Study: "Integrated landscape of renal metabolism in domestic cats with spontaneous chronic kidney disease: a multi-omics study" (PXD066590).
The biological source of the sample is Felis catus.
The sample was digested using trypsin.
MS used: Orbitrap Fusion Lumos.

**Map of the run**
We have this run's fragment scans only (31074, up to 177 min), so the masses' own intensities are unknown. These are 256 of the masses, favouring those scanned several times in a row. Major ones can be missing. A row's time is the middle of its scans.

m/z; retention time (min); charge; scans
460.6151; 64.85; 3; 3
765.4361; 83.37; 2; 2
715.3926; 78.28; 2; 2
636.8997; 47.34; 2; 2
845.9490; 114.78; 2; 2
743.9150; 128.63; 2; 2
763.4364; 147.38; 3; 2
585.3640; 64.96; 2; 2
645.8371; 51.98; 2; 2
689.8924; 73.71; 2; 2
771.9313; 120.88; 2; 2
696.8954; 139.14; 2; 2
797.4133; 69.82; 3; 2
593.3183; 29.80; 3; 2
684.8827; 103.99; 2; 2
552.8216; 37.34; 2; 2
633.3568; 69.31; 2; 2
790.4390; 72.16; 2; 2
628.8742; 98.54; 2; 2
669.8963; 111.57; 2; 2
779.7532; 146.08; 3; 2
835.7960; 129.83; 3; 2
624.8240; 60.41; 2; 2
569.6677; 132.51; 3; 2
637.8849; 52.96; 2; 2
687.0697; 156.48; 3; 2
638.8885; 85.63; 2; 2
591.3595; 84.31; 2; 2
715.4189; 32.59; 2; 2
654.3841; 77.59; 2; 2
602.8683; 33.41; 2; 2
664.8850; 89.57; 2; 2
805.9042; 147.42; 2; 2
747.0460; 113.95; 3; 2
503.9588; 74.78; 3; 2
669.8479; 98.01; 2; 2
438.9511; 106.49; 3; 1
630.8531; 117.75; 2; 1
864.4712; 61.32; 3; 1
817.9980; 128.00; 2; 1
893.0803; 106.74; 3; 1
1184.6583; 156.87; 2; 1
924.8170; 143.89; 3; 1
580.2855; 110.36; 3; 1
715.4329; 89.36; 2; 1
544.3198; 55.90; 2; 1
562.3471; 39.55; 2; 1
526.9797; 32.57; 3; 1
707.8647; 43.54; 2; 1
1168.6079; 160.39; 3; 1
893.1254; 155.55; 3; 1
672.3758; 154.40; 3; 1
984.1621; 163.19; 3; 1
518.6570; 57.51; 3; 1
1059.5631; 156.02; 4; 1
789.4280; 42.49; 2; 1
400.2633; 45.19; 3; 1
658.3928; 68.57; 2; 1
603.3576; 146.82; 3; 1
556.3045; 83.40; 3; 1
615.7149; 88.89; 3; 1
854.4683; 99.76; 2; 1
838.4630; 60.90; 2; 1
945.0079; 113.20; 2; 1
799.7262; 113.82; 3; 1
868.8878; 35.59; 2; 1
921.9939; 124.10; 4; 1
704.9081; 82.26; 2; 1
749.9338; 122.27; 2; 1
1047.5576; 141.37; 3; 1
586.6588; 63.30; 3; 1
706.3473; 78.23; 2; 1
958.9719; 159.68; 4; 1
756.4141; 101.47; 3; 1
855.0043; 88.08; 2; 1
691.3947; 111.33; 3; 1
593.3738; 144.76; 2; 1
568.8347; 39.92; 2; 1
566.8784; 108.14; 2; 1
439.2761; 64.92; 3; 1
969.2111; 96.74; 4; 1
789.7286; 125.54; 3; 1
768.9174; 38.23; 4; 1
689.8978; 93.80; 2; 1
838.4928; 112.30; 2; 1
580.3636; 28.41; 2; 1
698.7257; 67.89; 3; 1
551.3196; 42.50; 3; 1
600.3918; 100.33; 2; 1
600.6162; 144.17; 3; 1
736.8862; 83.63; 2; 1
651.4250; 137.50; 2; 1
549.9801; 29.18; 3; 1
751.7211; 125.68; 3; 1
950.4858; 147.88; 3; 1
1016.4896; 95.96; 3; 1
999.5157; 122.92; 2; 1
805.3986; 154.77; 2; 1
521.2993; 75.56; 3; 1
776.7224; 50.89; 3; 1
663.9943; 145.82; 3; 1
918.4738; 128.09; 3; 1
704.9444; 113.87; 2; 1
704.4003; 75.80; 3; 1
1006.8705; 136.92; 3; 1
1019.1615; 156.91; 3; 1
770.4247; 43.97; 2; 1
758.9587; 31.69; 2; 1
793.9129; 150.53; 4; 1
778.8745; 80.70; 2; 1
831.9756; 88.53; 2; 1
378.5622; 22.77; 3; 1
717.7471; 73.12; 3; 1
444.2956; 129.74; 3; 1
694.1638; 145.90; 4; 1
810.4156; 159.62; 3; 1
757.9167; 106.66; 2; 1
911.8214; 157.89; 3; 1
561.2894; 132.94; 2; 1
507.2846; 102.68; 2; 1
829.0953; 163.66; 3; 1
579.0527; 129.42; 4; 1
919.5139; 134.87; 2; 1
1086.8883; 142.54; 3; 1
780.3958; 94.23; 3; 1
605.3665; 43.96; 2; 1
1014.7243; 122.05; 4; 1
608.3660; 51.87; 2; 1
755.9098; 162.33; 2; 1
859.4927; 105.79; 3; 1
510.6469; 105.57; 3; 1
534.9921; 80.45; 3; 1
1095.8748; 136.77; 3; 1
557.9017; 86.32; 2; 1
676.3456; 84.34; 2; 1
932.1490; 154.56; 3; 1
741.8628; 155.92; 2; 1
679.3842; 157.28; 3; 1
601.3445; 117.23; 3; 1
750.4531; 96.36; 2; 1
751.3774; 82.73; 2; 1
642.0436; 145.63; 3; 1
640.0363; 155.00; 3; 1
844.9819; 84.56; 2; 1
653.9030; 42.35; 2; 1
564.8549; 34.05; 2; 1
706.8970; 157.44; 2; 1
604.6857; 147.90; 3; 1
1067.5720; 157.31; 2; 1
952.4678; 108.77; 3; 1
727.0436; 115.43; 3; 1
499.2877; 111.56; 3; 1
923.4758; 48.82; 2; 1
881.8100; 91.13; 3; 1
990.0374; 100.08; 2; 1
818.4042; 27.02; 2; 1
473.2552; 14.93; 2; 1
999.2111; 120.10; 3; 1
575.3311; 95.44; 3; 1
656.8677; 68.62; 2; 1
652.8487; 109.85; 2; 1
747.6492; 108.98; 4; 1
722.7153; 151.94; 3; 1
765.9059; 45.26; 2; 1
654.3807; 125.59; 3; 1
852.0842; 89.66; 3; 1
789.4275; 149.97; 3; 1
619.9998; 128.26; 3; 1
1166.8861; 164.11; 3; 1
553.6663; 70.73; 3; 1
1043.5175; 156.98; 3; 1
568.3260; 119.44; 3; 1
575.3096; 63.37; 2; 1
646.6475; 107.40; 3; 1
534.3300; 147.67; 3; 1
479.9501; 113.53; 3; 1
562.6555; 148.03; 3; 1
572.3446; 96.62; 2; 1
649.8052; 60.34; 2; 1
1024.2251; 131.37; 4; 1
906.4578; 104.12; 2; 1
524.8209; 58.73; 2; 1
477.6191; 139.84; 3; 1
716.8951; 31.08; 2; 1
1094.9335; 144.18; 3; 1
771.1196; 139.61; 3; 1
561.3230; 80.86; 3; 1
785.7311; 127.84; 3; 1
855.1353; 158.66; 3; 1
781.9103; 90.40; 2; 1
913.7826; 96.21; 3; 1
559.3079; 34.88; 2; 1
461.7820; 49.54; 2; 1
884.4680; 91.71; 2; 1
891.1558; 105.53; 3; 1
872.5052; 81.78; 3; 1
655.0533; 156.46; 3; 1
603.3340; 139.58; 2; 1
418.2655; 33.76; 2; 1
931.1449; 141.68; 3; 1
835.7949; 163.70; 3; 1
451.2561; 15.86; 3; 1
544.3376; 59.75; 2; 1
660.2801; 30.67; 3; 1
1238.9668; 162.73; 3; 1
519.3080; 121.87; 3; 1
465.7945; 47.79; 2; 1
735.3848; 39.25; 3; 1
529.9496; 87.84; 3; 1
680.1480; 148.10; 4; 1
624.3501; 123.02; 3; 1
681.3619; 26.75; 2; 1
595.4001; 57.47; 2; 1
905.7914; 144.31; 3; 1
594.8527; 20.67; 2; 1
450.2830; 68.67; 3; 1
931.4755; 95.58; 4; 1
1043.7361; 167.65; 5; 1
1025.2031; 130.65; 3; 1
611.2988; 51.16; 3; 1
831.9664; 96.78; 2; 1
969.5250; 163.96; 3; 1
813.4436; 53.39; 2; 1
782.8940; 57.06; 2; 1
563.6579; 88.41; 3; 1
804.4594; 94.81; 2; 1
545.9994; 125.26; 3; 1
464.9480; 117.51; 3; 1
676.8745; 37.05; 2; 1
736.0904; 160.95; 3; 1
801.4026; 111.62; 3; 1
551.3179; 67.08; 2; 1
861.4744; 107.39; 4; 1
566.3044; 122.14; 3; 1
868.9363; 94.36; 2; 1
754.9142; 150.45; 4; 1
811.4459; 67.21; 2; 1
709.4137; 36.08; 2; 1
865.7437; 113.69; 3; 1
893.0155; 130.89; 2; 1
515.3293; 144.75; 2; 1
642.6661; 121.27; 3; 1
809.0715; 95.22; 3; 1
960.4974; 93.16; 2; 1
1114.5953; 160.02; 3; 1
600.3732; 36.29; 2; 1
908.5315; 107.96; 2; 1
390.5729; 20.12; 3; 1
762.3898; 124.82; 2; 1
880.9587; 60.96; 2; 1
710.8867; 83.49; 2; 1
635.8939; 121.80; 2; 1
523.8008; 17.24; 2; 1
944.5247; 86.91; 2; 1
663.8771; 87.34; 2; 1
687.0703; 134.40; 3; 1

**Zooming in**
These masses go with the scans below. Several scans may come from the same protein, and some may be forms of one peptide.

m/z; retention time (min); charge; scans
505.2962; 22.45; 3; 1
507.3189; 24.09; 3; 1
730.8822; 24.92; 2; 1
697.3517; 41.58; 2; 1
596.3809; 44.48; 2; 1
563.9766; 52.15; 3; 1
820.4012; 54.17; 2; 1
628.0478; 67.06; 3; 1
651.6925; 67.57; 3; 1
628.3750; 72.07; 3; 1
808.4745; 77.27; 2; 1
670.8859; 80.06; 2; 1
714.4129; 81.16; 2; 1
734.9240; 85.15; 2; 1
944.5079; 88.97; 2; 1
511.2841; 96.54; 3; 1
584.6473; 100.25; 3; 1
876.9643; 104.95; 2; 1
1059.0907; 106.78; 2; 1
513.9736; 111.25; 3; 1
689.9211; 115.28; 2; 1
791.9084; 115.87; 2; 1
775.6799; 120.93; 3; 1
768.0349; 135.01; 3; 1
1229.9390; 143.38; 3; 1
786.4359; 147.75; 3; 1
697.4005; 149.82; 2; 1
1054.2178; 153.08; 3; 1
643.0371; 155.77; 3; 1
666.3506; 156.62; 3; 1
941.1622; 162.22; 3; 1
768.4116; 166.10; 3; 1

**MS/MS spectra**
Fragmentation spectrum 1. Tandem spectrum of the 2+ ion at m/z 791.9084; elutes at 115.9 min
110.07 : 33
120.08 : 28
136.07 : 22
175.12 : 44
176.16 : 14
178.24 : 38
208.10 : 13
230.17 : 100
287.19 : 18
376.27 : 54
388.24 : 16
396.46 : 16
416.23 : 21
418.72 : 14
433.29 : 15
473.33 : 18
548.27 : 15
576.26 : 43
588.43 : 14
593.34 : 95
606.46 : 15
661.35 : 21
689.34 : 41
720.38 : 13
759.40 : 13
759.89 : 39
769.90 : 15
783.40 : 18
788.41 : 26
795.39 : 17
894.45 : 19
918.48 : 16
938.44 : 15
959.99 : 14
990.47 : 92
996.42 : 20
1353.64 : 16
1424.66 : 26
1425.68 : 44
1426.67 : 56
Interpretation: (+229.16)-GEC(+57.02)IVSDFTIGR
Est. probability: 99%
Alternative assignments: n/a
From: Nuclear pore complex protein Nup98-Nup96 (NUP98, A0ABI7ZT85)
Ion assignments: 120.08 = Imm-F | 175.12 = y1+ | 230.17 = whole tag | 287.19 = b1+ | 388.24 = a2+ | 416.23 = b2+ | 548.27 = a3+ | 576.26 = b3+ | 593.34 = y5+ | 661.35 = a4+ | 689.34 = b4+ | 788.41 = b5+ | 795.39 = y7+ | 894.45 = y8+ | 990.47 = b7+

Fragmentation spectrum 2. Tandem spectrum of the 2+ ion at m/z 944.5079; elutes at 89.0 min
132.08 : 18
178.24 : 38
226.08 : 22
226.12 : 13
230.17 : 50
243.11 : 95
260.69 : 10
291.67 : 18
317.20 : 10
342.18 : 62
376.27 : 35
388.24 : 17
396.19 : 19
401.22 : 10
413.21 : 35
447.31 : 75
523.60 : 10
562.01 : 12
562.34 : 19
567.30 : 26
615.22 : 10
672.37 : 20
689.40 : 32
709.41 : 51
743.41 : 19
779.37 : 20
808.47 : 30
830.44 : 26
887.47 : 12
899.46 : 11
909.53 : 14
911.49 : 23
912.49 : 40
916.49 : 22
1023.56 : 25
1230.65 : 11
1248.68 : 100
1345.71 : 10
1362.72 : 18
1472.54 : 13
Interpretation: NQVALNPQNTVFDAK(+229.16)
Est. probability: 99%
Alternative assignments: n/a
From: Heat shock protein family A (Hsp70) member 1B (LOC105260573, A0ABI7Y0D6)
Ion assignments: 226.08 = b2-NH3+ | 226.12 = internal-PQ | 230.17 = whole tag | 243.11 = b2+ | 342.18 = b3+ | 376.27 = y1+ | 396.19 = b4-NH3+ | 413.21 = b4+ | 447.31 = y2+ | 562.34 = y3+ | 709.41 = y4+ | 808.47 = y5+ | 909.53 = y6+ | 1023.56 = y7+ | 1248.68 = y9+ | 1362.72 = y10+

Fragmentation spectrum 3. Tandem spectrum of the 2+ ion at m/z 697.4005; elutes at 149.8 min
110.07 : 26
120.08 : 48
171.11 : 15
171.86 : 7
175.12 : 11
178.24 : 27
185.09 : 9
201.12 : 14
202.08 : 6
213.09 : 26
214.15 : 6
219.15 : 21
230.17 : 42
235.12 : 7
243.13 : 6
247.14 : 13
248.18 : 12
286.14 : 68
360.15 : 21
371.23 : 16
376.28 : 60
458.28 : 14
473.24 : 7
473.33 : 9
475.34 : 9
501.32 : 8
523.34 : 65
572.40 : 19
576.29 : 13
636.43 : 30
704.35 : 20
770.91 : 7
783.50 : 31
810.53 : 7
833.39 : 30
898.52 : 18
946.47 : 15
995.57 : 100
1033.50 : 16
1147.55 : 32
Interpretation: LGDIPDFLFK(+229.16)
Est. probability: 99%
Alternative assignments: n/a
From: Lipase A, lysosomal acid type (LIPA, A0ABI7WC50)
Ion assignments: 120.08 = Imm-F | 171.11 = b2+ | 185.09 = internal-PD-CO | 213.09 = internal-PD | 230.17 = whole tag | 286.14 = b3+ | 360.15 = internal-PDF | 376.28 = y1+ | 473.24 = internal-IPDF | 523.34 = y2+ | 636.43 = y3+ | 783.50 = y4+ | 898.52 = y5+ | 995.57 = y6+

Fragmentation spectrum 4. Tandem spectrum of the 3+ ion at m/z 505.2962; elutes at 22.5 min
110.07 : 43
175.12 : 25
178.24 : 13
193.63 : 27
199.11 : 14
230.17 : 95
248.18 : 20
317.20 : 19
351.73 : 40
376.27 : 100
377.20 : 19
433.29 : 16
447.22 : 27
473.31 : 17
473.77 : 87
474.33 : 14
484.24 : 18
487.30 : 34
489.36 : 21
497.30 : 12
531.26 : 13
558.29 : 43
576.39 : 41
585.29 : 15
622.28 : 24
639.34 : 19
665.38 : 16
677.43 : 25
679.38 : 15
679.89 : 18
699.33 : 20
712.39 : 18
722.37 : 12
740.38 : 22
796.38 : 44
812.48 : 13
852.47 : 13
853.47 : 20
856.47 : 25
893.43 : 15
Interpretation: (+229.16)-HSAGGTPTSIK(+229.16)
Est. probability: 99%
Alternative assignments: n/a
From: Kallikrein B1 (KLKB1, A0ABI7X684)
Ion assignments: 110.07 = Imm-H | 230.17 = whole tag | 376.27 = y1+ | 489.36 = y2+ | 497.30 = a3+ | 576.39 = y3+ | 639.34 = b5+ | 677.43 = y4+ | 712.39 = a6+ | 722.37 = b6-H2O+ | 740.38 = b6+

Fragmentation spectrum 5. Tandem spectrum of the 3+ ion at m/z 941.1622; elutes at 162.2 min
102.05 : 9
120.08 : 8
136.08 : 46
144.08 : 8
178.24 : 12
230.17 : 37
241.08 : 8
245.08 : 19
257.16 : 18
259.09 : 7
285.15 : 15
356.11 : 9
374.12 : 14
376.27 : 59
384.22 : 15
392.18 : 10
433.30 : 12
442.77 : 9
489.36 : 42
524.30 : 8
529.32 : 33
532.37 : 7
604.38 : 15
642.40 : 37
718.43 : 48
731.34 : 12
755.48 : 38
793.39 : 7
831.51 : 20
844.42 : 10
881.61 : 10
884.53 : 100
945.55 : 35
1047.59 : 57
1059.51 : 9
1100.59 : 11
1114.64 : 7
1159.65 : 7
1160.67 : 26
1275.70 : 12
Interpretation: (+229.16)-ALDLLEYIDEEEDVNINDLK(+229.16)
Est. probability: 99%
Alternative assignments: n/a
From: Nucleoporin Nup133/Nup155-like C-terminal domain-containing protein (NUP133, A0ABI7XXY0)
Ion assignments: 102.05 = Imm-E | 136.08 = Imm-Y | 230.17 = whole tag | 241.08 = internal-EE-H2O | 245.08 = internal-DE | 259.09 = internal-EE | 356.11 = internal-DEE-H2O | 374.12 = internal-DEE | 376.27 = y1+ | 392.18 = internal-YID | 489.36 = y2+ | 529.32 = b3+ | 604.38 = y3+ | 642.40 = b4+ | 718.43 = y4+ | 755.48 = b5+ | 831.51 = y5+ | 884.53 = b6+ | 945.55 = y6+ | 1047.59 = b7+ | 1159.65 = y8+ | 1160.67 = b8+ | 1275.70 = b9+

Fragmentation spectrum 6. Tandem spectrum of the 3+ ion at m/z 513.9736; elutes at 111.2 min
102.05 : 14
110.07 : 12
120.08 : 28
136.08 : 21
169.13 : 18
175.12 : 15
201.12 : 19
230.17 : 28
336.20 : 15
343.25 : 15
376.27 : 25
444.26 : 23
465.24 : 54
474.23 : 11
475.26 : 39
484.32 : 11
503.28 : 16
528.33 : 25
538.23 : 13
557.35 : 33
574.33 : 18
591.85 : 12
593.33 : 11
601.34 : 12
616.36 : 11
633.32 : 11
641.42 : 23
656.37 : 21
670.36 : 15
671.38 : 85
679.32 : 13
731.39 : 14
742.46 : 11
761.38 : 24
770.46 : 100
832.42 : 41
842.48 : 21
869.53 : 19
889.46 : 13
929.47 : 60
Interpretation: (+229.16)-ILEQEGGVVLPR picked at isotope +1
Est. probability: 25%
Alternative assignments: (+229.16)-TRGPGRGGGGLLGR, 15%
Another sequence also explains some of the peaks.
From: 5-oxoprolinase, ATP-hydrolysing (OPLAH, A0ABI7VT47), if the peptide is right
Ion assignments for the leading candidate: 102.05 = Imm-E | 175.12 = y1+ | 230.17 = whole tag | 343.25 = b1+ | 484.32 = y4+ | 842.48 = b5+

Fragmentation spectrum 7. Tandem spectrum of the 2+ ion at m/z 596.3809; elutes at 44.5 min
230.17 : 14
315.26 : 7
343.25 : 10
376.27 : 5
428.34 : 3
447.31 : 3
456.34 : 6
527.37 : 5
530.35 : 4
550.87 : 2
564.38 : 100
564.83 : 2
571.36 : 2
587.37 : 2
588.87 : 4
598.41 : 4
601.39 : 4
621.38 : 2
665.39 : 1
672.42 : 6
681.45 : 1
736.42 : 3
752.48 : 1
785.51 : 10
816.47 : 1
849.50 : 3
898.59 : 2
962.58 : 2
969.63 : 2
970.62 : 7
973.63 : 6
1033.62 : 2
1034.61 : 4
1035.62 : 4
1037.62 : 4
Interpretation: (+229.16)-IIAAM(+15.99)AK(+229.16)
Est. probability: 99%
Alternative assignments: n/a
From: Enoyl-CoA hydratase, mitochondrial (A0ABI7X9J1)
Ion assignments: 230.17 = whole tag | 315.26 = a1+ | 343.25 = b1+ | 376.27 = y1+ | 428.34 = a2+ | 447.31 = y2+ | 456.34 = b2+ | 527.37 = b3+ | 530.35 = y3-CH4SO+ | 564.38 = p-CH4SO++ | 587.37 = p-H2O++ | 598.41 = b4+ | 601.39 = y4-CH4SO+ | 665.39 = y4+ | 672.42 = y5-CH4SO+ | 681.45 = b5-CH4SO+ | 736.42 = y5+ | 752.48 = b6-CH4SO+ | 785.51 = y6-CH4SO+ | 849.50 = y6+

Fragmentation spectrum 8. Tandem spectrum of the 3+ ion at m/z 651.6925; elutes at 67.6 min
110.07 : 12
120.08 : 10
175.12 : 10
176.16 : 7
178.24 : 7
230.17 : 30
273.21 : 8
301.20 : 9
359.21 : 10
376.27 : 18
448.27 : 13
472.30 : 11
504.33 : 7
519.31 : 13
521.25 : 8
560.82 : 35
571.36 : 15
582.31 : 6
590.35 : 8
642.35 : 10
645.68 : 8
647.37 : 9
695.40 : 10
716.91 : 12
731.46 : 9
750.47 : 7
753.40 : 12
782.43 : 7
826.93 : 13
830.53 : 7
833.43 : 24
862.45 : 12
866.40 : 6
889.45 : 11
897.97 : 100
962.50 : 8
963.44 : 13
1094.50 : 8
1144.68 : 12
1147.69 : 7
Interpretation: (+229.16)-AFAAGADIK(+229.16)EMQSR
Est. probability: 99%
Alternative assignments: n/a
From: Enoyl-CoA hydratase, mitochondrial (A0ABI7X9J1)
Ion assignments: 120.08 = Imm-F | 175.12 = y1+ | 230.17 = whole tag | 273.21 = a1+ | 301.20 = b1+ | 448.27 = b2+ | 519.31 = b3+ | 521.25 = y4+ | 560.82 = y7++ | 590.35 = b4+ | 645.68 = p-H2O+++ | 647.37 = b5+ | 716.91 = b10++ | 753.40 = y12++ | 782.43 = b11++ | 826.93 = y13++ | 833.43 = b7+
Likely co-fragmented peptide: (+229.16)-HGGTIPVVPTAEFQDR (3+, m/z 651.68): 582.31 = b4+ | 695.40 = b5+ | 866.40 = y7+ | 963.44 = y8+

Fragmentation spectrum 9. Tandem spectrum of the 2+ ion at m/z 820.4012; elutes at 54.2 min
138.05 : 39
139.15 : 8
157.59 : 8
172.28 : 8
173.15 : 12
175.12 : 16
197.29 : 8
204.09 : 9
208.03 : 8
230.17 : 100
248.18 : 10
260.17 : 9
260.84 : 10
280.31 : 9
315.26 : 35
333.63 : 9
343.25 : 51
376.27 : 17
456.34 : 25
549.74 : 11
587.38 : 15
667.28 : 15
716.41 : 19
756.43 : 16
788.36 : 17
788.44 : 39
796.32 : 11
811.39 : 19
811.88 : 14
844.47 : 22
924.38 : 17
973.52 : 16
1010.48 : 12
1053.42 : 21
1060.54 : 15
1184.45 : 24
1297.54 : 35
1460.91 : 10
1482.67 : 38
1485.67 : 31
Interpretation: (+229.16)-LLMEQESSAC(+57.02)SR
Est. probability: 99%
Alternative assignments: n/a
From: Peroxisomal biogenesis factor 11 beta (PEX11B, A0ABI7YJP3)
Ion assignments: 175.12 = y1+ | 230.17 = whole tag | 315.26 = a1+ | 343.25 = b1+ | 456.34 = b2+ | 587.38 = b3+ | 667.28 = y6+ | 716.41 = b4+ | 796.32 = y7+ | 811.39 = p-H2O++ | 811.88 = p-NH3++ | 844.47 = b5+ | 924.38 = y8+ | 973.52 = b6+ | 1053.42 = y9+ | 1060.54 = b7+ | 1184.45 = y10+ | 1297.54 = y11+

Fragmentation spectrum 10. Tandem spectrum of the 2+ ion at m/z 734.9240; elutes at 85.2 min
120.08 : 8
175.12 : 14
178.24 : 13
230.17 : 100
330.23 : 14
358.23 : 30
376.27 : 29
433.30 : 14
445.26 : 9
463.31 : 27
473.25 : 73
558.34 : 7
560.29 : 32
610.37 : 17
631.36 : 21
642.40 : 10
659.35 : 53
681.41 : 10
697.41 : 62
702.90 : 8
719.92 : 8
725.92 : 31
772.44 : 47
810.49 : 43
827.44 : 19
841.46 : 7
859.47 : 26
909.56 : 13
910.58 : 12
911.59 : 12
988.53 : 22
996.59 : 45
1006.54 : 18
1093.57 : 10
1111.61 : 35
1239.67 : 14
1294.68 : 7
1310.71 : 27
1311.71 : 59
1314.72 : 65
Interpretation: (+229.16)-QDSVISFSK(+229.16)
Est. probability: 99%
Alternative assignments: n/a
From: Choline/carnitine acyltransferase domain-containing protein (CRAT, A0ABI7XV32)
Ion assignments: 120.08 = Imm-F | 230.17 = whole tag | 330.23 = a1+ | 358.23 = b1+ | 376.27 = y1+ | 445.26 = a2+ | 463.31 = y2+ | 473.25 = b2+ | 560.29 = b3+ | 610.37 = y3+ | 631.36 = a4+ | 659.35 = b4+ | 697.41 = y4+ | 725.92 = p-H2O++ | 772.44 = b5+ | 810.49 = y5+ | 841.46 = b6-H2O+ | 859.47 = b6+ | 909.56 = y6+ | 988.53 = b7-H2O+ | 996.59 = y7+ | 1006.54 = b7+ | 1093.57 = b8+ | 1111.61 = y8+

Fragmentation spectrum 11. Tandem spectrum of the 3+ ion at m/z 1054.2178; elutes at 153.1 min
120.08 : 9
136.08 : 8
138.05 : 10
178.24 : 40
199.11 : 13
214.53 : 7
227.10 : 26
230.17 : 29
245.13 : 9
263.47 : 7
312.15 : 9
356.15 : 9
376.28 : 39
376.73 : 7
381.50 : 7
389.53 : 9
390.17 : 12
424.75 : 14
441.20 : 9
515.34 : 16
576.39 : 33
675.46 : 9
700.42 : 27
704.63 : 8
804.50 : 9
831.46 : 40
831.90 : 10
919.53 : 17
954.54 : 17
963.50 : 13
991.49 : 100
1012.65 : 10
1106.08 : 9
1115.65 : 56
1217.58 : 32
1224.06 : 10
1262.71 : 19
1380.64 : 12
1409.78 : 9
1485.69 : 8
Interpretation: unknown

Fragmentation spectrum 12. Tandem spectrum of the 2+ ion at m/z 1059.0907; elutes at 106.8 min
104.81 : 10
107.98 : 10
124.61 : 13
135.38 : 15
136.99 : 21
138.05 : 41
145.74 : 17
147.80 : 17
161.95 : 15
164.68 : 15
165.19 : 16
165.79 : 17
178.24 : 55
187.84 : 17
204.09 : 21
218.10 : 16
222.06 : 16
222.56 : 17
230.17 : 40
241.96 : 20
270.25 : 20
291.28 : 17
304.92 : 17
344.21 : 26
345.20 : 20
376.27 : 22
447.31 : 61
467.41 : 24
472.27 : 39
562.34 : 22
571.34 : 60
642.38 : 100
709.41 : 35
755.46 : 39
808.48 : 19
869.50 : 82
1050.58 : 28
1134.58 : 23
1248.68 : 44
Compared with scan 2, this peptide measures about 229.17 Da heavier. Shared peaks include that scan's y1+, y2+, y3+, y4+, y5+ and y9+. Shifted by that mass: that scan's b2+ to 472.27, b3+ to 571.34, b4+ to 642.38.
Interpretation: (+229.16)-NQVALNPQNTVFDAK(+229.16)
Est. probability: 99%
Alternative assignments: n/a
From: Heat shock protein family A (Hsp70) member 1B (LOC105260573, A0ABI7Y0D6)
Ion assignments: 230.17 = whole tag | 344.21 = b1+ | 376.27 = y1+ | 447.31 = y2+ | 472.27 = b2+ | 562.34 = y3+ | 571.34 = b3+ | 642.38 = b4+ | 709.41 = y4+ | 755.46 = b5+ | 808.48 = y5+ | 869.50 = b6+ | 1050.58 = p-NH3++ | 1248.68 = y9+

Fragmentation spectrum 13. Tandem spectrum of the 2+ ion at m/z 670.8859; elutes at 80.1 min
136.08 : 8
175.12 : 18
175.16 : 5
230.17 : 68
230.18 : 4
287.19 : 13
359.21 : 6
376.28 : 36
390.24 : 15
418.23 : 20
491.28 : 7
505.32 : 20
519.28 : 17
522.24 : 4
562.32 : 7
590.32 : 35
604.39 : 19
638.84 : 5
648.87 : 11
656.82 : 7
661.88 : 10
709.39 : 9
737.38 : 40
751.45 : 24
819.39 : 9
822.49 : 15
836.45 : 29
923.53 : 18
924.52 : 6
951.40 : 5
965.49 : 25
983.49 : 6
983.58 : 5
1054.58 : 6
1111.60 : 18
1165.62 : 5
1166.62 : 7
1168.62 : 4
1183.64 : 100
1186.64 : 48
Interpretation: (+229.16)-GMTAFVEK(+229.16)
Est. probability: 99%
Alternative assignments: n/a
From: Enoyl-CoA hydratase, mitochondrial (A0ABI7X9J1)
Ion assignments: 230.17 = whole tag | 287.19 = b1+ | 376.28 = y1+ | 390.24 = a2+ | 418.23 = b2+ | 491.28 = a3+ | 505.32 = y2+ | 519.28 = b3+ | 562.32 = a4+ | 590.32 = b4+ | 604.39 = y3+ | 661.88 = p-H2O++ | 709.39 = a5+ | 737.38 = b5+ | 751.45 = y4+ | 822.49 = y5+ | 836.45 = b6+ | 923.53 = y6+ | 965.49 = b7+ | 1054.58 = y7+

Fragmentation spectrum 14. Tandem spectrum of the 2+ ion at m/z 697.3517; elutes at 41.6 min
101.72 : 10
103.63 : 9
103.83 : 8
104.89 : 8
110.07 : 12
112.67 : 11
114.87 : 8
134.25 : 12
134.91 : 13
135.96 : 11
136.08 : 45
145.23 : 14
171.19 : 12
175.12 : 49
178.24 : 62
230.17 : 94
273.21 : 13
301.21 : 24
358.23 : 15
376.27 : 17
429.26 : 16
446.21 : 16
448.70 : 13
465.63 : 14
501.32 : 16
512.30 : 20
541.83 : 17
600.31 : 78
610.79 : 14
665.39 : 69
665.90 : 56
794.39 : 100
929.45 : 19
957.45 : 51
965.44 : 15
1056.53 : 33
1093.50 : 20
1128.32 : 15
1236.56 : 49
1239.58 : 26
Interpretation: (+229.16)-AQSYDYVYR
Est. probability: 99%
Alternative assignments: n/a
From: Acetoacetyl-CoA synthetase (AACS, A0ABI8A6Q5)
Ion assignments: 136.08 = Imm-Y | 175.12 = y1+ | 230.17 = whole tag | 273.21 = a1+ | 301.21 = b1+ | 429.26 = b2+ | 600.31 = y4+ | 794.39 = b5+ | 929.45 = a6+ | 957.45 = b6+ | 965.44 = y7+ | 1056.53 = b7+ | 1093.50 = y8+

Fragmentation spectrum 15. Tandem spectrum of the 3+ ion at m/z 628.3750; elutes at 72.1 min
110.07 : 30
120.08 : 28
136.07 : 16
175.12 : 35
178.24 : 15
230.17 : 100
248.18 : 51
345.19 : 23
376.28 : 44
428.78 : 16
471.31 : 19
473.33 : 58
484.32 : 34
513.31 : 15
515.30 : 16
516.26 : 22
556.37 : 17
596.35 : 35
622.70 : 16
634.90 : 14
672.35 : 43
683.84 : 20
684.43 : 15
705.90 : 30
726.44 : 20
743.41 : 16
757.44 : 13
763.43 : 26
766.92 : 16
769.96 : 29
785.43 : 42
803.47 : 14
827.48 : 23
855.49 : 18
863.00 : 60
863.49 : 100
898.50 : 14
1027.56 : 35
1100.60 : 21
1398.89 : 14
Interpretation: (+229.16)-DGNVGLIQ(+0.98)LNRPK(+229.16)
Est. probability: 99%
Alternative assignments: n/a
From: Enoyl-CoA hydratase, mitochondrial (A0ABI7X9J1)
Ion assignments: 230.17 = whole tag | 345.19 = b1+ | 376.28 = y1+ | 428.78 = y5++ | 473.33 = y2+ | 516.26 = b3+ | 622.70 = p-NH3+++ | 634.90 = y9++ | 672.35 = b5+ | 684.43 = y10++ | 705.90 = b11++ | 726.44 = y4-NH3+ | 757.44 = a6+ | 769.96 = y12++ | 785.43 = b6+ | 1027.56 = b8+

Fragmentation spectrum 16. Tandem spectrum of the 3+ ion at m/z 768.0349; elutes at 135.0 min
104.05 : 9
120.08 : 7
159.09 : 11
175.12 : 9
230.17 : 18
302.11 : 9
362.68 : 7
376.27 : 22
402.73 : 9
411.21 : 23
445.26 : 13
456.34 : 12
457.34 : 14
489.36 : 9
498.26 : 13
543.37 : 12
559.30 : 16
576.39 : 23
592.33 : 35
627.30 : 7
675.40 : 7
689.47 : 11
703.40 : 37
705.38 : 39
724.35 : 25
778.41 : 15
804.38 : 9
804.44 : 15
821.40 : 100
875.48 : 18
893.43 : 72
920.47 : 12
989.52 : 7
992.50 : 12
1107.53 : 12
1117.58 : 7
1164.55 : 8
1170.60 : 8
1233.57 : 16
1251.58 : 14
Interpretation: (+229.16)-NTFWDVDGSMVPPEWHR
Est. probability: 99%
Alternative assignments: n/a
From: NADH dehydrogenase [ubiquinone] 1 alpha subcomplex subunit 12 (NDUFA12, A0ABI7ZTX5)
Ion assignments: 104.05 = Imm-M | 120.08 = Imm-F | 159.09 = Imm-W | 175.12 = y1+ | 230.17 = whole tag | 302.11 = internal-WD | 362.68 = y5++ | 411.21 = y6++ | 445.26 = b2+ | 498.26 = y3+ | 592.33 = b3+ | 627.30 = y4+ | 724.35 = y5+ | 778.41 = b4+ | 804.38 = y6-NH3+ | 821.40 = y6+ | 893.43 = b5+ | 920.47 = y7+ | 992.50 = b6+ | 1107.53 = b7+ | 1164.55 = b8+ | 1233.57 = b9-H2O+ | 1251.58 = b9+

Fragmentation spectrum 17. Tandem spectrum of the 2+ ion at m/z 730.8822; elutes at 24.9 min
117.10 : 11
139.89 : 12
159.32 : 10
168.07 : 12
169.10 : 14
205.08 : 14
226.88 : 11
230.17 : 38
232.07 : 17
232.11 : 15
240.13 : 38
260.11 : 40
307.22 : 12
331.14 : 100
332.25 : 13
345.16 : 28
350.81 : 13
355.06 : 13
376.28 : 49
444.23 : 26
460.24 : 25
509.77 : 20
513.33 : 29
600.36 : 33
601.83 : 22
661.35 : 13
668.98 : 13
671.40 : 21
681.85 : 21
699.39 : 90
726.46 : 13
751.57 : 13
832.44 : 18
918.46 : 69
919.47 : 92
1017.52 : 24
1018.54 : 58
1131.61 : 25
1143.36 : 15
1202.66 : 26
Interpretation: VC(+57.02)ALVSC(+57.02)ASHK(+229.16)
Est. probability: 99%
Alternative assignments: n/a
From: NADP-dependent oxidoreductase domain-containing protein (AKR1B1, A0ABI7WVV4)
Ion assignments: 230.17 = whole tag | 232.11 = a2+ | 260.11 = b2+ | 331.14 = b3+ | 345.16 = internal-C(+57.02)AL | 376.28 = y1+ | 444.23 = b4+ | 513.33 = y2+ | 600.36 = y3+ | 671.40 = y4+ | 918.46 = y6+ | 1017.52 = y7+

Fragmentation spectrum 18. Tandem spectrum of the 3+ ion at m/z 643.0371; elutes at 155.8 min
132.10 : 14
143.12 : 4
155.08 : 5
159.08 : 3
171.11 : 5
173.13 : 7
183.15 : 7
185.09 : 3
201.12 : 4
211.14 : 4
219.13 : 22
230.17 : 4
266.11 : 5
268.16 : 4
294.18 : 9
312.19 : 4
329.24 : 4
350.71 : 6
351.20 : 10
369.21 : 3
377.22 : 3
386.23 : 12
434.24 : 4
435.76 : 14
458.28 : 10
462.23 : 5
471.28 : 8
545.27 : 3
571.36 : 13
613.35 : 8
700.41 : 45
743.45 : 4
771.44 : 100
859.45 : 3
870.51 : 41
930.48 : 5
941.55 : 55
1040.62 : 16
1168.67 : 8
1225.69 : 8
Interpretation: (+229.16)-VEIEAVAVQGPLTTASL
Est. probability: 99%
Alternative assignments: n/a
From: 2-iminobutanoate/2-iminopropanoate deaminase (A0ABI7YKF6)
Ion assignments: 132.10 = y1+ | 143.12 = internal-AV-CO | 155.08 = internal-GP | 159.08 = internal-AS | 171.11 = internal-AV | 183.15 = internal-PL-CO | 201.12 = y2-H2O+ | 211.14 = internal-PL | 219.13 = y2+ | 230.17 = whole tag | 268.16 = internal-GPL | 294.18 = internal-PLT-H2O | 312.19 = internal-PLT | 329.24 = b1+ | 369.21 = internal-GPLT | 458.28 = b2+ | 571.36 = b3+ | 700.41 = b4+ | 743.45 = a5+ | 771.44 = b5+ | 870.51 = b6+ | 941.55 = b7+ | 1040.62 = b8+ | 1168.67 = b9+ | 1225.69 = b10+

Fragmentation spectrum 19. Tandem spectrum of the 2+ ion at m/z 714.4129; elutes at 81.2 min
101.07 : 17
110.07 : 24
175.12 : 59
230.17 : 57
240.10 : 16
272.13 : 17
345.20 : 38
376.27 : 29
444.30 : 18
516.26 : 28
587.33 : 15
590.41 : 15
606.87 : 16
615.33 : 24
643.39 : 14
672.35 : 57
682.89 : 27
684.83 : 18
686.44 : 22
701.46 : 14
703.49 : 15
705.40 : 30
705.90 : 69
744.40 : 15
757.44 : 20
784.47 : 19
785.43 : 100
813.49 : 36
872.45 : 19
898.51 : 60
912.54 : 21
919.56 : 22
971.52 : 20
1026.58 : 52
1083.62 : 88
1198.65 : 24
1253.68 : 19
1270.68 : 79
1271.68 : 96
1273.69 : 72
Compared with scan 15, this peptide measures about 455.29 Da lighter. The peaks in common include scan 15's b1+, b3+, b5+ and b6+.
Interpretation: (+229.16)-DGNVGLIQLNR
Est. probability: 99%
Alternative assignments: n/a
From: Enoyl-CoA hydratase, mitochondrial (A0ABI7X9J1)
Ion assignments: 101.07 = Imm-Q | 175.12 = y1+ | 230.17 = whole tag | 272.13 = y2-NH3+ | 345.20 = b1+ | 516.26 = b3+ | 587.33 = a4+ | 615.33 = b4+ | 643.39 = y5+ | 672.35 = b5+ | 705.40 = p-H2O++ | 705.90 = p-NH3++ | 757.44 = a6+ | 785.43 = b6+ | 813.49 = y7+ | 898.51 = b7+ | 1026.58 = b8+ | 1083.62 = y10+

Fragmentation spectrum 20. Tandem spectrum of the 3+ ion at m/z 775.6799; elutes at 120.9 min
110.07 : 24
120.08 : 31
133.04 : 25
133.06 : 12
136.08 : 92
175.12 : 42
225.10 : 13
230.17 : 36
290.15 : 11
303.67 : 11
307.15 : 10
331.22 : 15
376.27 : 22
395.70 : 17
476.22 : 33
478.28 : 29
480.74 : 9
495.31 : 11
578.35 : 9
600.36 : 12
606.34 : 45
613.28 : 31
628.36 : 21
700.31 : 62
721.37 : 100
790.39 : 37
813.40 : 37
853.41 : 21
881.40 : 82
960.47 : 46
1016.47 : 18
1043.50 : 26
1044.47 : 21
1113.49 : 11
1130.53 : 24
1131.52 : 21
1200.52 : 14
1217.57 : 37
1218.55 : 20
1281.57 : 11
Interpretation: (+229.16)-TFQDC(+57.02)YSSM(+15.99)FLSHWDR
Est. probability: 99%
Alternative assignments: n/a
From: Enoyl-CoA hydratase, mitochondrial (A0ABI7X9J1)
Ion assignments: 110.07 = Imm-H | 120.08 = Imm-F | 133.04 = Imm-C(cam) | 136.08 = Imm-Y | 175.12 = y1+ | 225.10 = internal-SH | 230.17 = whole tag | 290.15 = y2+ | 307.15 = y4++ | 331.22 = b1+ | 476.22 = y3+ | 478.28 = b2+ | 480.74 = y7++ | 578.35 = a3+ | 606.34 = b3+ | 613.28 = y4+ | 700.31 = y5+ | 721.37 = b4+ | 813.40 = y6+ | 853.41 = a5+ | 881.40 = b5+ | 960.47 = y7+ | 1016.47 = a6+ | 1043.50 = y8-CH4SO+ | 1044.47 = b6+ | 1113.49 = b7-H2O+ | 1130.53 = y9-CH4SO+ | 1200.52 = b8-H2O+ | 1217.57 = y10-CH4SO+ | 1281.57 = y10+

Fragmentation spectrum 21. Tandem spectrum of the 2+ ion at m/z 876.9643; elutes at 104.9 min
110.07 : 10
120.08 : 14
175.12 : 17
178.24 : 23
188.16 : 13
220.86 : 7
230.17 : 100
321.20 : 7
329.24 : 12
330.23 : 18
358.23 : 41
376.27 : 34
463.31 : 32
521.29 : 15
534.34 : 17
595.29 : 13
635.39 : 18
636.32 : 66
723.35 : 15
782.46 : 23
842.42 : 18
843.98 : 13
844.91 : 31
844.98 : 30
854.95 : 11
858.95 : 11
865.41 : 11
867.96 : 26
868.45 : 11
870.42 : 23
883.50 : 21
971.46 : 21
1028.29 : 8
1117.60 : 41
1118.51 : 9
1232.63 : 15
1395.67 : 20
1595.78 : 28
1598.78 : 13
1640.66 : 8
Interpretation: (+229.16)-QYDSFTFTASK(+229.16)
Est. probability: 99%
Alternative assignments: n/a
From: GOLD domain-containing protein (TMED7, A0ABI7Y1Z9)
Ion assignments: 120.08 = Imm-F | 230.17 = whole tag | 330.23 = a1+ | 358.23 = b1+ | 376.27 = y1+ | 463.31 = y2+ | 521.29 = b2+ | 534.34 = y3+ | 635.39 = y4+ | 636.32 = b3+ | 723.35 = b4+ | 782.46 = y5+ | 842.42 = a5+ | 867.96 = p-H2O++ | 868.45 = p-NH3++ | 870.42 = b5+ | 883.50 = y6+ | 971.46 = b6+ | 1117.60 = y8+ | 1232.63 = y9+

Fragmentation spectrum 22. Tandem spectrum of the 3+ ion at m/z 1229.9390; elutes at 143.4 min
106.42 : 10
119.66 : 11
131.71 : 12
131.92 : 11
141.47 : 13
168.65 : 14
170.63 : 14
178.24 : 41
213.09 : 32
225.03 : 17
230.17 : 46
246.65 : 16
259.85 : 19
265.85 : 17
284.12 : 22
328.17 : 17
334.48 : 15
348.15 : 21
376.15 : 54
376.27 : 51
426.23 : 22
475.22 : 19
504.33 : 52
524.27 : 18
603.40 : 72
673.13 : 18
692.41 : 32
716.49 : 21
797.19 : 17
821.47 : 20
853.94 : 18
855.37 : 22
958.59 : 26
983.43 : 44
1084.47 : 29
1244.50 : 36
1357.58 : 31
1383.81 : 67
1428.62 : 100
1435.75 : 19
Interpretation: (+229.16)-YMNC(+57.02)GQTC(+57.02)IAPDYVLC(+57.02)EPSLQNQIVQK(+229.16)
Est. probability: 99%
Alternative assignments: n/a
From: Aldehyde dehydrogenase (ALDH3A2, A0ABI7XY13)
Ion assignments: 213.09 = internal-PD | 230.17 = whole tag | 284.12 = internal-APD | 376.15 = internal-PDY | 376.27 = y1+ | 426.23 = internal-PSLQ | 475.22 = internal-PDYV | 504.33 = y2+ | 524.27 = b2+ | 603.40 = y3+ | 692.41 = y10++ | 716.49 = y4+ | 855.37 = b5+ | 958.59 = y6+ | 983.43 = b6+ | 1084.47 = b7+ | 1244.50 = b8+ | 1357.58 = b9+ | 1383.81 = y10+ | 1428.62 = b10+

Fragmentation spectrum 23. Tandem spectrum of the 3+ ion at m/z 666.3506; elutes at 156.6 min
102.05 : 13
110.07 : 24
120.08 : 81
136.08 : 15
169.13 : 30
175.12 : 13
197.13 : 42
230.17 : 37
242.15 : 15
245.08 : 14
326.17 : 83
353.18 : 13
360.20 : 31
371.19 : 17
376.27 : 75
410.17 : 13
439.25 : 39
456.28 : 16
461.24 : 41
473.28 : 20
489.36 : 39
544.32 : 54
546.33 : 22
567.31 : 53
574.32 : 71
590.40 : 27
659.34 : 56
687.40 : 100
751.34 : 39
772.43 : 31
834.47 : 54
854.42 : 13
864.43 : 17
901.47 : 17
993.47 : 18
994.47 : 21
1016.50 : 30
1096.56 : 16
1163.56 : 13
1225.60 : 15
Interpretation: (+229.16)-AC(+57.02)LIFFDEIDAIGGAR
Est. probability: 99%
Alternative assignments: n/a
From: 26S proteasome regulatory subunit 7 (PSMC2, A0ABI7XUM1)
Ion assignments: 102.05 = Imm-E | 120.08 = Imm-F | 175.12 = y1+ | 230.17 = whole tag | 242.15 = internal-AIG | 245.08 = internal-DE | 360.20 = y4+ | 410.17 = internal-FFD | 461.24 = b2+ | 473.28 = y5+ | 544.32 = y6+ | 546.33 = a3+ | 574.32 = b3+ | 659.34 = y7+ | 687.40 = b4+ | 772.43 = y8+ | 834.47 = b5+ | 901.47 = y9+ | 1016.50 = y10+ | 1096.56 = b7+ | 1163.56 = y11+ | 1225.60 = b8+
Likely co-fragmented peptide: (+229.16)-YNEDLELEDAIHTAILTLK(+229.16) (4+, m/z 665.62): 376.27 = y1+ | 489.36 = y2+ | 590.40 = y3+ | 751.34 = b4+ | 864.43 = b5+ | 993.47 = b6+

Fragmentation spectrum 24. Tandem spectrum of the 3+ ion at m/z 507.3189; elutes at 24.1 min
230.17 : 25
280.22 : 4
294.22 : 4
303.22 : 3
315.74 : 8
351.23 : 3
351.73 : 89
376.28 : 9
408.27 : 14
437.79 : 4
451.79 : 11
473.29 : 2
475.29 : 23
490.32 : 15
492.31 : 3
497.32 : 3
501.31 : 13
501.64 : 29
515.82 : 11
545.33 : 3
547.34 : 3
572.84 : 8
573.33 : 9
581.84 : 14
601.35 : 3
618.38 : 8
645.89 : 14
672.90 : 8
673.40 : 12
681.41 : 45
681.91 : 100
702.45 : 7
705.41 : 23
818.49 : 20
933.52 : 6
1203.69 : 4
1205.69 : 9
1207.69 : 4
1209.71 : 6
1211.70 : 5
Interpretation: (+229.16)-K(+229.16)DISQNK(+229.16)
Est. probability: 99%
Alternative assignments: n/a
From: Heat shock protein family A (Hsp70) member 1B (LOC105260573, A0ABI7Y0D6)
Ion assignments: 230.17 = whole tag | 294.22 = b1++ | 351.73 = b2++ | 376.28 = y1+ | 408.27 = b3++ | 451.79 = b4++ | 473.29 = y2-NH3+ | 490.32 = y2+ | 501.31 = p-H2O+++ | 501.64 = p-NH3+++ | 515.82 = b5++ | 572.84 = b6++ | 601.35 = y3-NH3+ | 618.38 = y3+ | 702.45 = b2+ | 705.41 = y4+ | 818.49 = y5+ | 933.52 = y6+

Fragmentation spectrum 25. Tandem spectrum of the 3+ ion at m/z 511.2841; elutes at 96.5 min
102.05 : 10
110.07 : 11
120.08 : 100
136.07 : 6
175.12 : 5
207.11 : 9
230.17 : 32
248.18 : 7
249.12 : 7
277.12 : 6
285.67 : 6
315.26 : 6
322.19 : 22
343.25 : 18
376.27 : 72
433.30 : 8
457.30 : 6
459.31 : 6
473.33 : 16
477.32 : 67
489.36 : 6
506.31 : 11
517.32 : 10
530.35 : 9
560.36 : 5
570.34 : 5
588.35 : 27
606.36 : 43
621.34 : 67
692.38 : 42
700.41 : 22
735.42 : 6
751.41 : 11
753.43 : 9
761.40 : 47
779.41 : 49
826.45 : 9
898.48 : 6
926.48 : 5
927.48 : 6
Interpretation: (+229.16)-IYDADTFTK(+229.16)
Est. probability: 98%
Alternative assignments: n/a
From: EF-hand domain-containing family member C2 (EFHC2, A0ABI7VU74)
Ion assignments: 120.08 = Imm-F | 136.07 = Imm-Y | 230.17 = whole tag | 249.12 = internal-TF | 315.26 = a1+ | 343.25 = b1+ | 376.27 = y1+ | 459.31 = y2-H2O+ | 477.32 = y2+ | 506.31 = b2+ | 621.34 = b3+ | 692.38 = b4+

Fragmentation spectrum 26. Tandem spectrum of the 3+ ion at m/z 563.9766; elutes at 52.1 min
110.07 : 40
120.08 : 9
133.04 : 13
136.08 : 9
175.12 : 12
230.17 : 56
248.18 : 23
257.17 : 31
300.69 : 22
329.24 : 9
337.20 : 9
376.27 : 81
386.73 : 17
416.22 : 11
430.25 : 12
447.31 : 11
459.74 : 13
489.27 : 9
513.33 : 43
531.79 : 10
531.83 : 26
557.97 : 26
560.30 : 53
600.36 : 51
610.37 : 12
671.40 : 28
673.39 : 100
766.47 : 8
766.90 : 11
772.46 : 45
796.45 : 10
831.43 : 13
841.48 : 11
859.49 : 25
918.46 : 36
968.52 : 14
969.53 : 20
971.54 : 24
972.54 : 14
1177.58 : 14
Against scan 17, the neutral mass is about 229.16 Da heavier. Recurring here: scan 17's y1+, y2+, y3+, y4+ and y6+. Shifted by that mass: that scan's b2+ to 489.27, b3+ to 560.30, b4+ to 673.39.
Interpretation: (+229.16)-VC(+57.02)ALVSC(+57.02)ASHK(+229.16)
Est. probability: 99%
Alternative assignments: n/a
From: NADP-dependent oxidoreductase domain-containing protein (AKR1B1, A0ABI7WVV4)
Ion assignments: 110.07 = Imm-H | 133.04 = Imm-C(cam) | 230.17 = whole tag | 257.17 = y2++ | 300.69 = y3++ | 329.24 = b1+ | 376.27 = y1+ | 416.22 = y5++ | 459.74 = y6++ | 489.27 = b2+ | 513.33 = y2+ | 557.97 = p-H2O+++ | 560.30 = b3+ | 600.36 = y3+ | 671.40 = y4+ | 673.39 = b4+ | 772.46 = b5+ | 831.43 = y5+ | 841.48 = b6-H2O+ | 859.49 = b6+ | 918.46 = y6+ | 1177.58 = b9+

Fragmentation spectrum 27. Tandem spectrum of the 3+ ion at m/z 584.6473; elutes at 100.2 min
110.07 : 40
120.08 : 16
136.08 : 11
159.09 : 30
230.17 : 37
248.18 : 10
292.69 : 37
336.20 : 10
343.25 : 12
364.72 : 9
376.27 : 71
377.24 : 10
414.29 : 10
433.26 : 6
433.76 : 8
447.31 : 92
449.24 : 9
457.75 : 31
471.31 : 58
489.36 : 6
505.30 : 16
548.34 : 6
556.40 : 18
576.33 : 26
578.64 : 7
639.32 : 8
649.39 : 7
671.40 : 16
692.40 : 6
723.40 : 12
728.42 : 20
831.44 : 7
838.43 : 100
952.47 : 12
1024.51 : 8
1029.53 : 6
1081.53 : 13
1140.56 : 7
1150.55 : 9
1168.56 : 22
Interpretation: (+229.16)-FQAFDWGSHAK(+229.16)
Est. probability: 99%
Alternative assignments: n/a
From: Lipase A, lysosomal acid type (LIPA, A0ABI7WC50)
Ion assignments: 110.07 = Imm-H | 120.08 = Imm-F | 159.09 = Imm-W | 230.17 = whole tag | 292.69 = y3++ | 336.20 = y4++ | 364.72 = y5++ | 376.27 = y1+ | 377.24 = b1+ | 447.31 = y2+ | 449.24 = y6-NH3++ | 457.75 = y6++ | 505.30 = b2+ | 548.34 = a3+ | 576.33 = b3+ | 578.64 = p-H2O+++ | 671.40 = y4+ | 723.40 = b4+ | 728.42 = y5+ | 838.43 = b5+ | 1024.51 = b6+ | 1029.53 = y7+ | 1081.53 = b7+ | 1140.56 = a8+ | 1150.55 = b8-H2O+ | 1168.56 = b8+

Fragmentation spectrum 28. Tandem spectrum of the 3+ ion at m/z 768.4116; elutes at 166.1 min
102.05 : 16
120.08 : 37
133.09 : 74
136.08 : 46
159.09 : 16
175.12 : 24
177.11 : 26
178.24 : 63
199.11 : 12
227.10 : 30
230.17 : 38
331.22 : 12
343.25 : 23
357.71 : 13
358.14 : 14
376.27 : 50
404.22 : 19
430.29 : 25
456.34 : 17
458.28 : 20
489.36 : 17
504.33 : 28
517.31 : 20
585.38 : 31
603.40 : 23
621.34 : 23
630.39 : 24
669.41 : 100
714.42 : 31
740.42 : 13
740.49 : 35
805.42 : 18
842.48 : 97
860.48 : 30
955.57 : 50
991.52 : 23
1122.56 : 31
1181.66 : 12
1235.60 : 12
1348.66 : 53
Interpretation: (+229.16)-LLEEQLPEMMTELLASAR
Est. probability: 99%
Alternative assignments: n/a
From: MIF4G domain-containing protein (CTIF, A0ABI7YES3)
Ion assignments: 102.05 = Imm-E | 175.12 = y1+ | 230.17 = whole tag | 343.25 = b1+ | 358.14 = internal-PEM | 404.22 = y4+ | 456.34 = b2+ | 517.31 = y5+ | 585.38 = b3+ | 630.39 = y6+ | 714.42 = b4+ | 842.48 = b5+ | 860.48 = y8+ | 955.57 = b6+ | 991.52 = y9+ | 1122.56 = y10+ | 1181.66 = b8+ | 1348.66 = y12+

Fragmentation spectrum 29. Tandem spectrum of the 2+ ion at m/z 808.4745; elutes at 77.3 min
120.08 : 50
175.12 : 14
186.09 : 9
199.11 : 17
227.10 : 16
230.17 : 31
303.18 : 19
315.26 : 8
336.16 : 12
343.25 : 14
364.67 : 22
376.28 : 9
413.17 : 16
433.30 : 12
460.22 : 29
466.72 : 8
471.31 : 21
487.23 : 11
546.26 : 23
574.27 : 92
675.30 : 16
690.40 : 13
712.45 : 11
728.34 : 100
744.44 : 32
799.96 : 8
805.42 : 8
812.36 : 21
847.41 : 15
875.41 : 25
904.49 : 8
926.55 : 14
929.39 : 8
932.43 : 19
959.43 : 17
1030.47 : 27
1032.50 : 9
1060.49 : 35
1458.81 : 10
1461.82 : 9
Interpretation: (+229.16)-LQIQVDEQGK(+229.16)
Est. probability: 90%
Alternative assignments: n/a
From: NIF system FeS cluster assembly NifU N-terminal domain-containing protein (ISCU, A0ABI8A817)
Ion assignments: 230.17 = whole tag | 315.26 = a1+ | 343.25 = b1+ | 376.28 = y1+ | 433.30 = y2+ | 471.31 = b2+ | 690.40 = y4+ | 712.45 = b4+ | 799.96 = p-NH3++ | 805.42 = y5+ | 904.49 = y6+ | 926.55 = b6+

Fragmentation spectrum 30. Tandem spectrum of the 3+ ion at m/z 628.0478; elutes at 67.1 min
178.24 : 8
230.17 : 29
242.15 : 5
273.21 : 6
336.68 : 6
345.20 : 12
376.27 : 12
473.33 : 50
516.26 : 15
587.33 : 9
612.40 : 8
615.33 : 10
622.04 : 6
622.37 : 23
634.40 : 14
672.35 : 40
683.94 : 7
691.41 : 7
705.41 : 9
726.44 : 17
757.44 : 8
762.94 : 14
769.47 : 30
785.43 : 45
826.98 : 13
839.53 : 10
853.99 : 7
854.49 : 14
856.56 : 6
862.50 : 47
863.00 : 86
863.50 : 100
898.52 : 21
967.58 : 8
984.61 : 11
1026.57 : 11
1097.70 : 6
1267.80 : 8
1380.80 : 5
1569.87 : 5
Relative to scan 15, this peptide measures about 0.98 Da lighter. Shared peaks include that scan's b1+, b3+, b5+, b6+, y1+ and y2+. Shifted by that mass, divided by the ion's charge: scan 15's b8+ to 1026.57, b11++ to 705.41, y9++ to 634.40, y10++ to 683.94, y12++ to 769.47.
Interpretation: (+229.16)-DGNVGLIQLNRPK(+229.16)
Est. probability: 99%
Alternative assignments: n/a
From: Enoyl-CoA hydratase, mitochondrial (A0ABI7X9J1)
Ion assignments: 230.17 = whole tag | 242.15 = internal-IQ | 345.20 = b1+ | 376.27 = y1+ | 473.33 = y2+ | 516.26 = b3+ | 587.33 = a4+ | 612.40 = y3-NH3+ | 615.33 = b4+ | 622.04 = p-H2O+++ | 622.37 = p-NH3+++ | 634.40 = y9++ | 672.35 = b5+ | 683.94 = y10++ | 705.41 = b11++ | 726.44 = y4-NH3+ | 757.44 = a6+ | 769.47 = y12++ | 785.43 = b6+ | 839.53 = y5-NH3+ | 856.56 = y5+ | 898.52 = b7+ | 967.58 = y6-NH3+ | 984.61 = y6+ | 1026.57 = b8+ | 1097.70 = y7+ | 1267.80 = y9+

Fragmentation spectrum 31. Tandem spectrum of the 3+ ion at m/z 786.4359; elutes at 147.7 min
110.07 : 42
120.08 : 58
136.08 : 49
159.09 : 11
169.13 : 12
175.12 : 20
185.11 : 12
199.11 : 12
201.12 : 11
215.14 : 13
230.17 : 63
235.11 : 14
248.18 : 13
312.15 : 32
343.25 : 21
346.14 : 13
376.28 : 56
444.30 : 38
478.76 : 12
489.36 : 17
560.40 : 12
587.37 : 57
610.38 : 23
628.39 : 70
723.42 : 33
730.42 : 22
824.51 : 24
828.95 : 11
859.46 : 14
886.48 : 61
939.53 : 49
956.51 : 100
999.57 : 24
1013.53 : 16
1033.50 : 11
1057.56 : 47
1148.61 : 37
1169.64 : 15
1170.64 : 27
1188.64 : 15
Interpretation: (+229.16)-LTPSPVDFTITPETLQNVR
Est. probability: 99%
Alternative assignments: n/a
From: VPS26 endosomal protein sorting factor C (VPS26C, A0ABI7Y4C7)
Ion assignments: 120.08 = Imm-F | 175.12 = y1+ | 199.11 = internal-TP | 215.14 = internal-TI | 230.17 = whole tag | 312.15 = internal-PVD | 343.25 = b1+ | 444.30 = b2+ | 478.76 = y8++ | 610.38 = b4-H2O+ | 628.39 = b4+ | 730.42 = y6+ | 824.51 = b6+ | 859.46 = y7+ | 939.53 = b7+ | 956.51 = y8+ | 1057.56 = y9+ | 1169.64 = b9-H2O+ | 1170.64 = y10+

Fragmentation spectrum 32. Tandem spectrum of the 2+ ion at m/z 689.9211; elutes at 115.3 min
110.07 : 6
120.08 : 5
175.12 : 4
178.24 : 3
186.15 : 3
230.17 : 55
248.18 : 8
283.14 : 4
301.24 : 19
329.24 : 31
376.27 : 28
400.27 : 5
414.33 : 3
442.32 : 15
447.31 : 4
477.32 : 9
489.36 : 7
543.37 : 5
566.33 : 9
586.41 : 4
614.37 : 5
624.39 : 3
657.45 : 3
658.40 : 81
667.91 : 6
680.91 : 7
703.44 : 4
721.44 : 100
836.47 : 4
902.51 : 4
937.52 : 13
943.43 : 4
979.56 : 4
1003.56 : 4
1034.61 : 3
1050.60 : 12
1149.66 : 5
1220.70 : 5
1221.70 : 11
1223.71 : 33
Interpretation: (+229.16)-VITDPFTK(+229.16)
Est. probability: 99%
Alternative assignments: n/a
From: Sodium-dependent phosphate transport protein 2B (SLC34A2, A0ABI7XXQ9)
Ion assignments: 120.08 = Imm-F | 230.17 = whole tag | 301.24 = a1+ | 329.24 = b1+ | 376.27 = y1+ | 414.33 = a2+ | 442.32 = b2+ | 477.32 = y2+ | 543.37 = b3+ | 624.39 = y3+ | 658.40 = b4+ | 680.91 = p-H2O++ | 703.44 = y4-H2O+ | 721.44 = y4+ | 836.47 = y5+ | 902.51 = b6+ | 937.52 = y6+ | 1003.56 = b7+ | 1050.60 = y7+

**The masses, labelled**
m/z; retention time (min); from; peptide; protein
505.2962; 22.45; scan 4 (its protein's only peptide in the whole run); (+229.16)-HSAGGTPTSIK(+229.16); KLKB1 (rests on one peptide)
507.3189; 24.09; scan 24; (+229.16)-K(+229.16)DISQNK(+229.16); Heat shock protein family A (Hsp70) member 1B (A0ABI7Y0D6)
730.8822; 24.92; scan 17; VC(+57.02)ALVSC(+57.02)ASHK(+229.16); AKR1B1
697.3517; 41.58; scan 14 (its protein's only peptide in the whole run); (+229.16)-AQSYDYVYR; AACS (rests on one peptide)
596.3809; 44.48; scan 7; (+229.16)-IIAAM(+15.99)AK(+229.16); Enoyl-CoA hydratase, mitochondrial (A0ABI7X9J1)
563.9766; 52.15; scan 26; (+229.16)-VC(+57.02)ALVSC(+57.02)ASHK(+229.16); AKR1B1
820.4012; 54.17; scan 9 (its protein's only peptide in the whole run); (+229.16)-LLMEQESSAC(+57.02)SR; PEX11B (rests on one peptide)
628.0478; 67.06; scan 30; (+229.16)-DGNVGLIQLNRPK(+229.16); Enoyl-CoA hydratase, mitochondrial (A0ABI7X9J1)
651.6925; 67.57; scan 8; (+229.16)-AFAAGADIK(+229.16)EMQSR; Enoyl-CoA hydratase, mitochondrial (A0ABI7X9J1)
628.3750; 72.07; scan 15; (+229.16)-DGNVGLIQ(+0.98)LNRPK(+229.16); Enoyl-CoA hydratase, mitochondrial (A0ABI7X9J1)
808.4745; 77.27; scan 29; (+229.16)-LQIQVDEQGK(+229.16); ISCU
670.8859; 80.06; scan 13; (+229.16)-GMTAFVEK(+229.16); Enoyl-CoA hydratase, mitochondrial (A0ABI7X9J1)
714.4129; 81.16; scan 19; (+229.16)-DGNVGLIQLNR; Enoyl-CoA hydratase, mitochondrial (A0ABI7X9J1)
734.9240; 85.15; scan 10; (+229.16)-QDSVISFSK(+229.16); CRAT
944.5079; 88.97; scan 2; NQVALNPQNTVFDAK(+229.16); Heat shock protein family A (Hsp70) member 1B (A0ABI7Y0D6)
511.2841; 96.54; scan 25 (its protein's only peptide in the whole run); (+229.16)-IYDADTFTK(+229.16); EFHC2 (rests on one peptide)
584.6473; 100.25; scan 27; (+229.16)-FQAFDWGSHAK(+229.16); LIPA
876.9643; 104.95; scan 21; (+229.16)-QYDSFTFTASK(+229.16); TMED7
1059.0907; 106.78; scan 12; (+229.16)-NQVALNPQNTVFDAK(+229.16); Heat shock protein family A (Hsp70) member 1B (A0ABI7Y0D6)
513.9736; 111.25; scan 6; (+229.16)-ILEQEGGVVLPR picked at isotope +1 (only a guess); OPLAH, if the peptide is right
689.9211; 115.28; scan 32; (+229.16)-VITDPFTK(+229.16); SLC34A2
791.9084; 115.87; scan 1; (+229.16)-GEC(+57.02)IVSDFTIGR; NUP98
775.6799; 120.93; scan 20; (+229.16)-TFQDC(+57.02)YSSM(+15.99)FLSHWDR; Enoyl-CoA hydratase, mitochondrial (A0ABI7X9J1)
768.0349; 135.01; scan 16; (+229.16)-NTFWDVDGSMVPPEWHR; NDUFA12
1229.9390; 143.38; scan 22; (+229.16)-YMNC(+57.02)GQTC(+57.02)IAPDYVLC(+57.02)EPSLQNQIVQK(+229.16); ALDH3A2
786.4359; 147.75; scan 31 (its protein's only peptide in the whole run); (+229.16)-LTPSPVDFTITPETLQNVR; VPS26C (rests on one peptide)
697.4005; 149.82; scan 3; LGDIPDFLFK(+229.16); LIPA
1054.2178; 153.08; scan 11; no label; -
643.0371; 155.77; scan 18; (+229.16)-VEIEAVAVQGPLTTASL; 2-iminobutanoate/2-iminopropanoate deaminase (A0ABI7YKF6)
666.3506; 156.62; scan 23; (+229.16)-AC(+57.02)LIFFDEIDAIGGAR; PSMC2
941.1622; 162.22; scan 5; (+229.16)-ALDLLEYIDEEEDVNINDLK(+229.16); NUP133
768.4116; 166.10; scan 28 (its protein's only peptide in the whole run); (+229.16)-LLEEQLPEMMTELLASAR; CTIF (rests on one peptide)

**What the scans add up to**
- Scans 2, 12 and 24: 2 peptides of Heat shock protein family A (Hsp70) member 1B (LOC105260573, A0ABI7Y0D6). These scans cover residues 57-71 and 251-257 of its 641 residues.
- Scans 3 and 27: 2 peptides of Lipase A, lysosomal acid type (LIPA, A0ABI7WC50). These scans cover residues 342-351 and 431-441 of its 517 residues.
- Scans 7, 8, 13, 15, 19, 20 and 30: 6 peptides of Enoyl-CoA hydratase, mitochondrial (A0ABI7X9J1). These scans cover residues 268-280, 317-346, 459-465 and 499-506 of its 514 residues.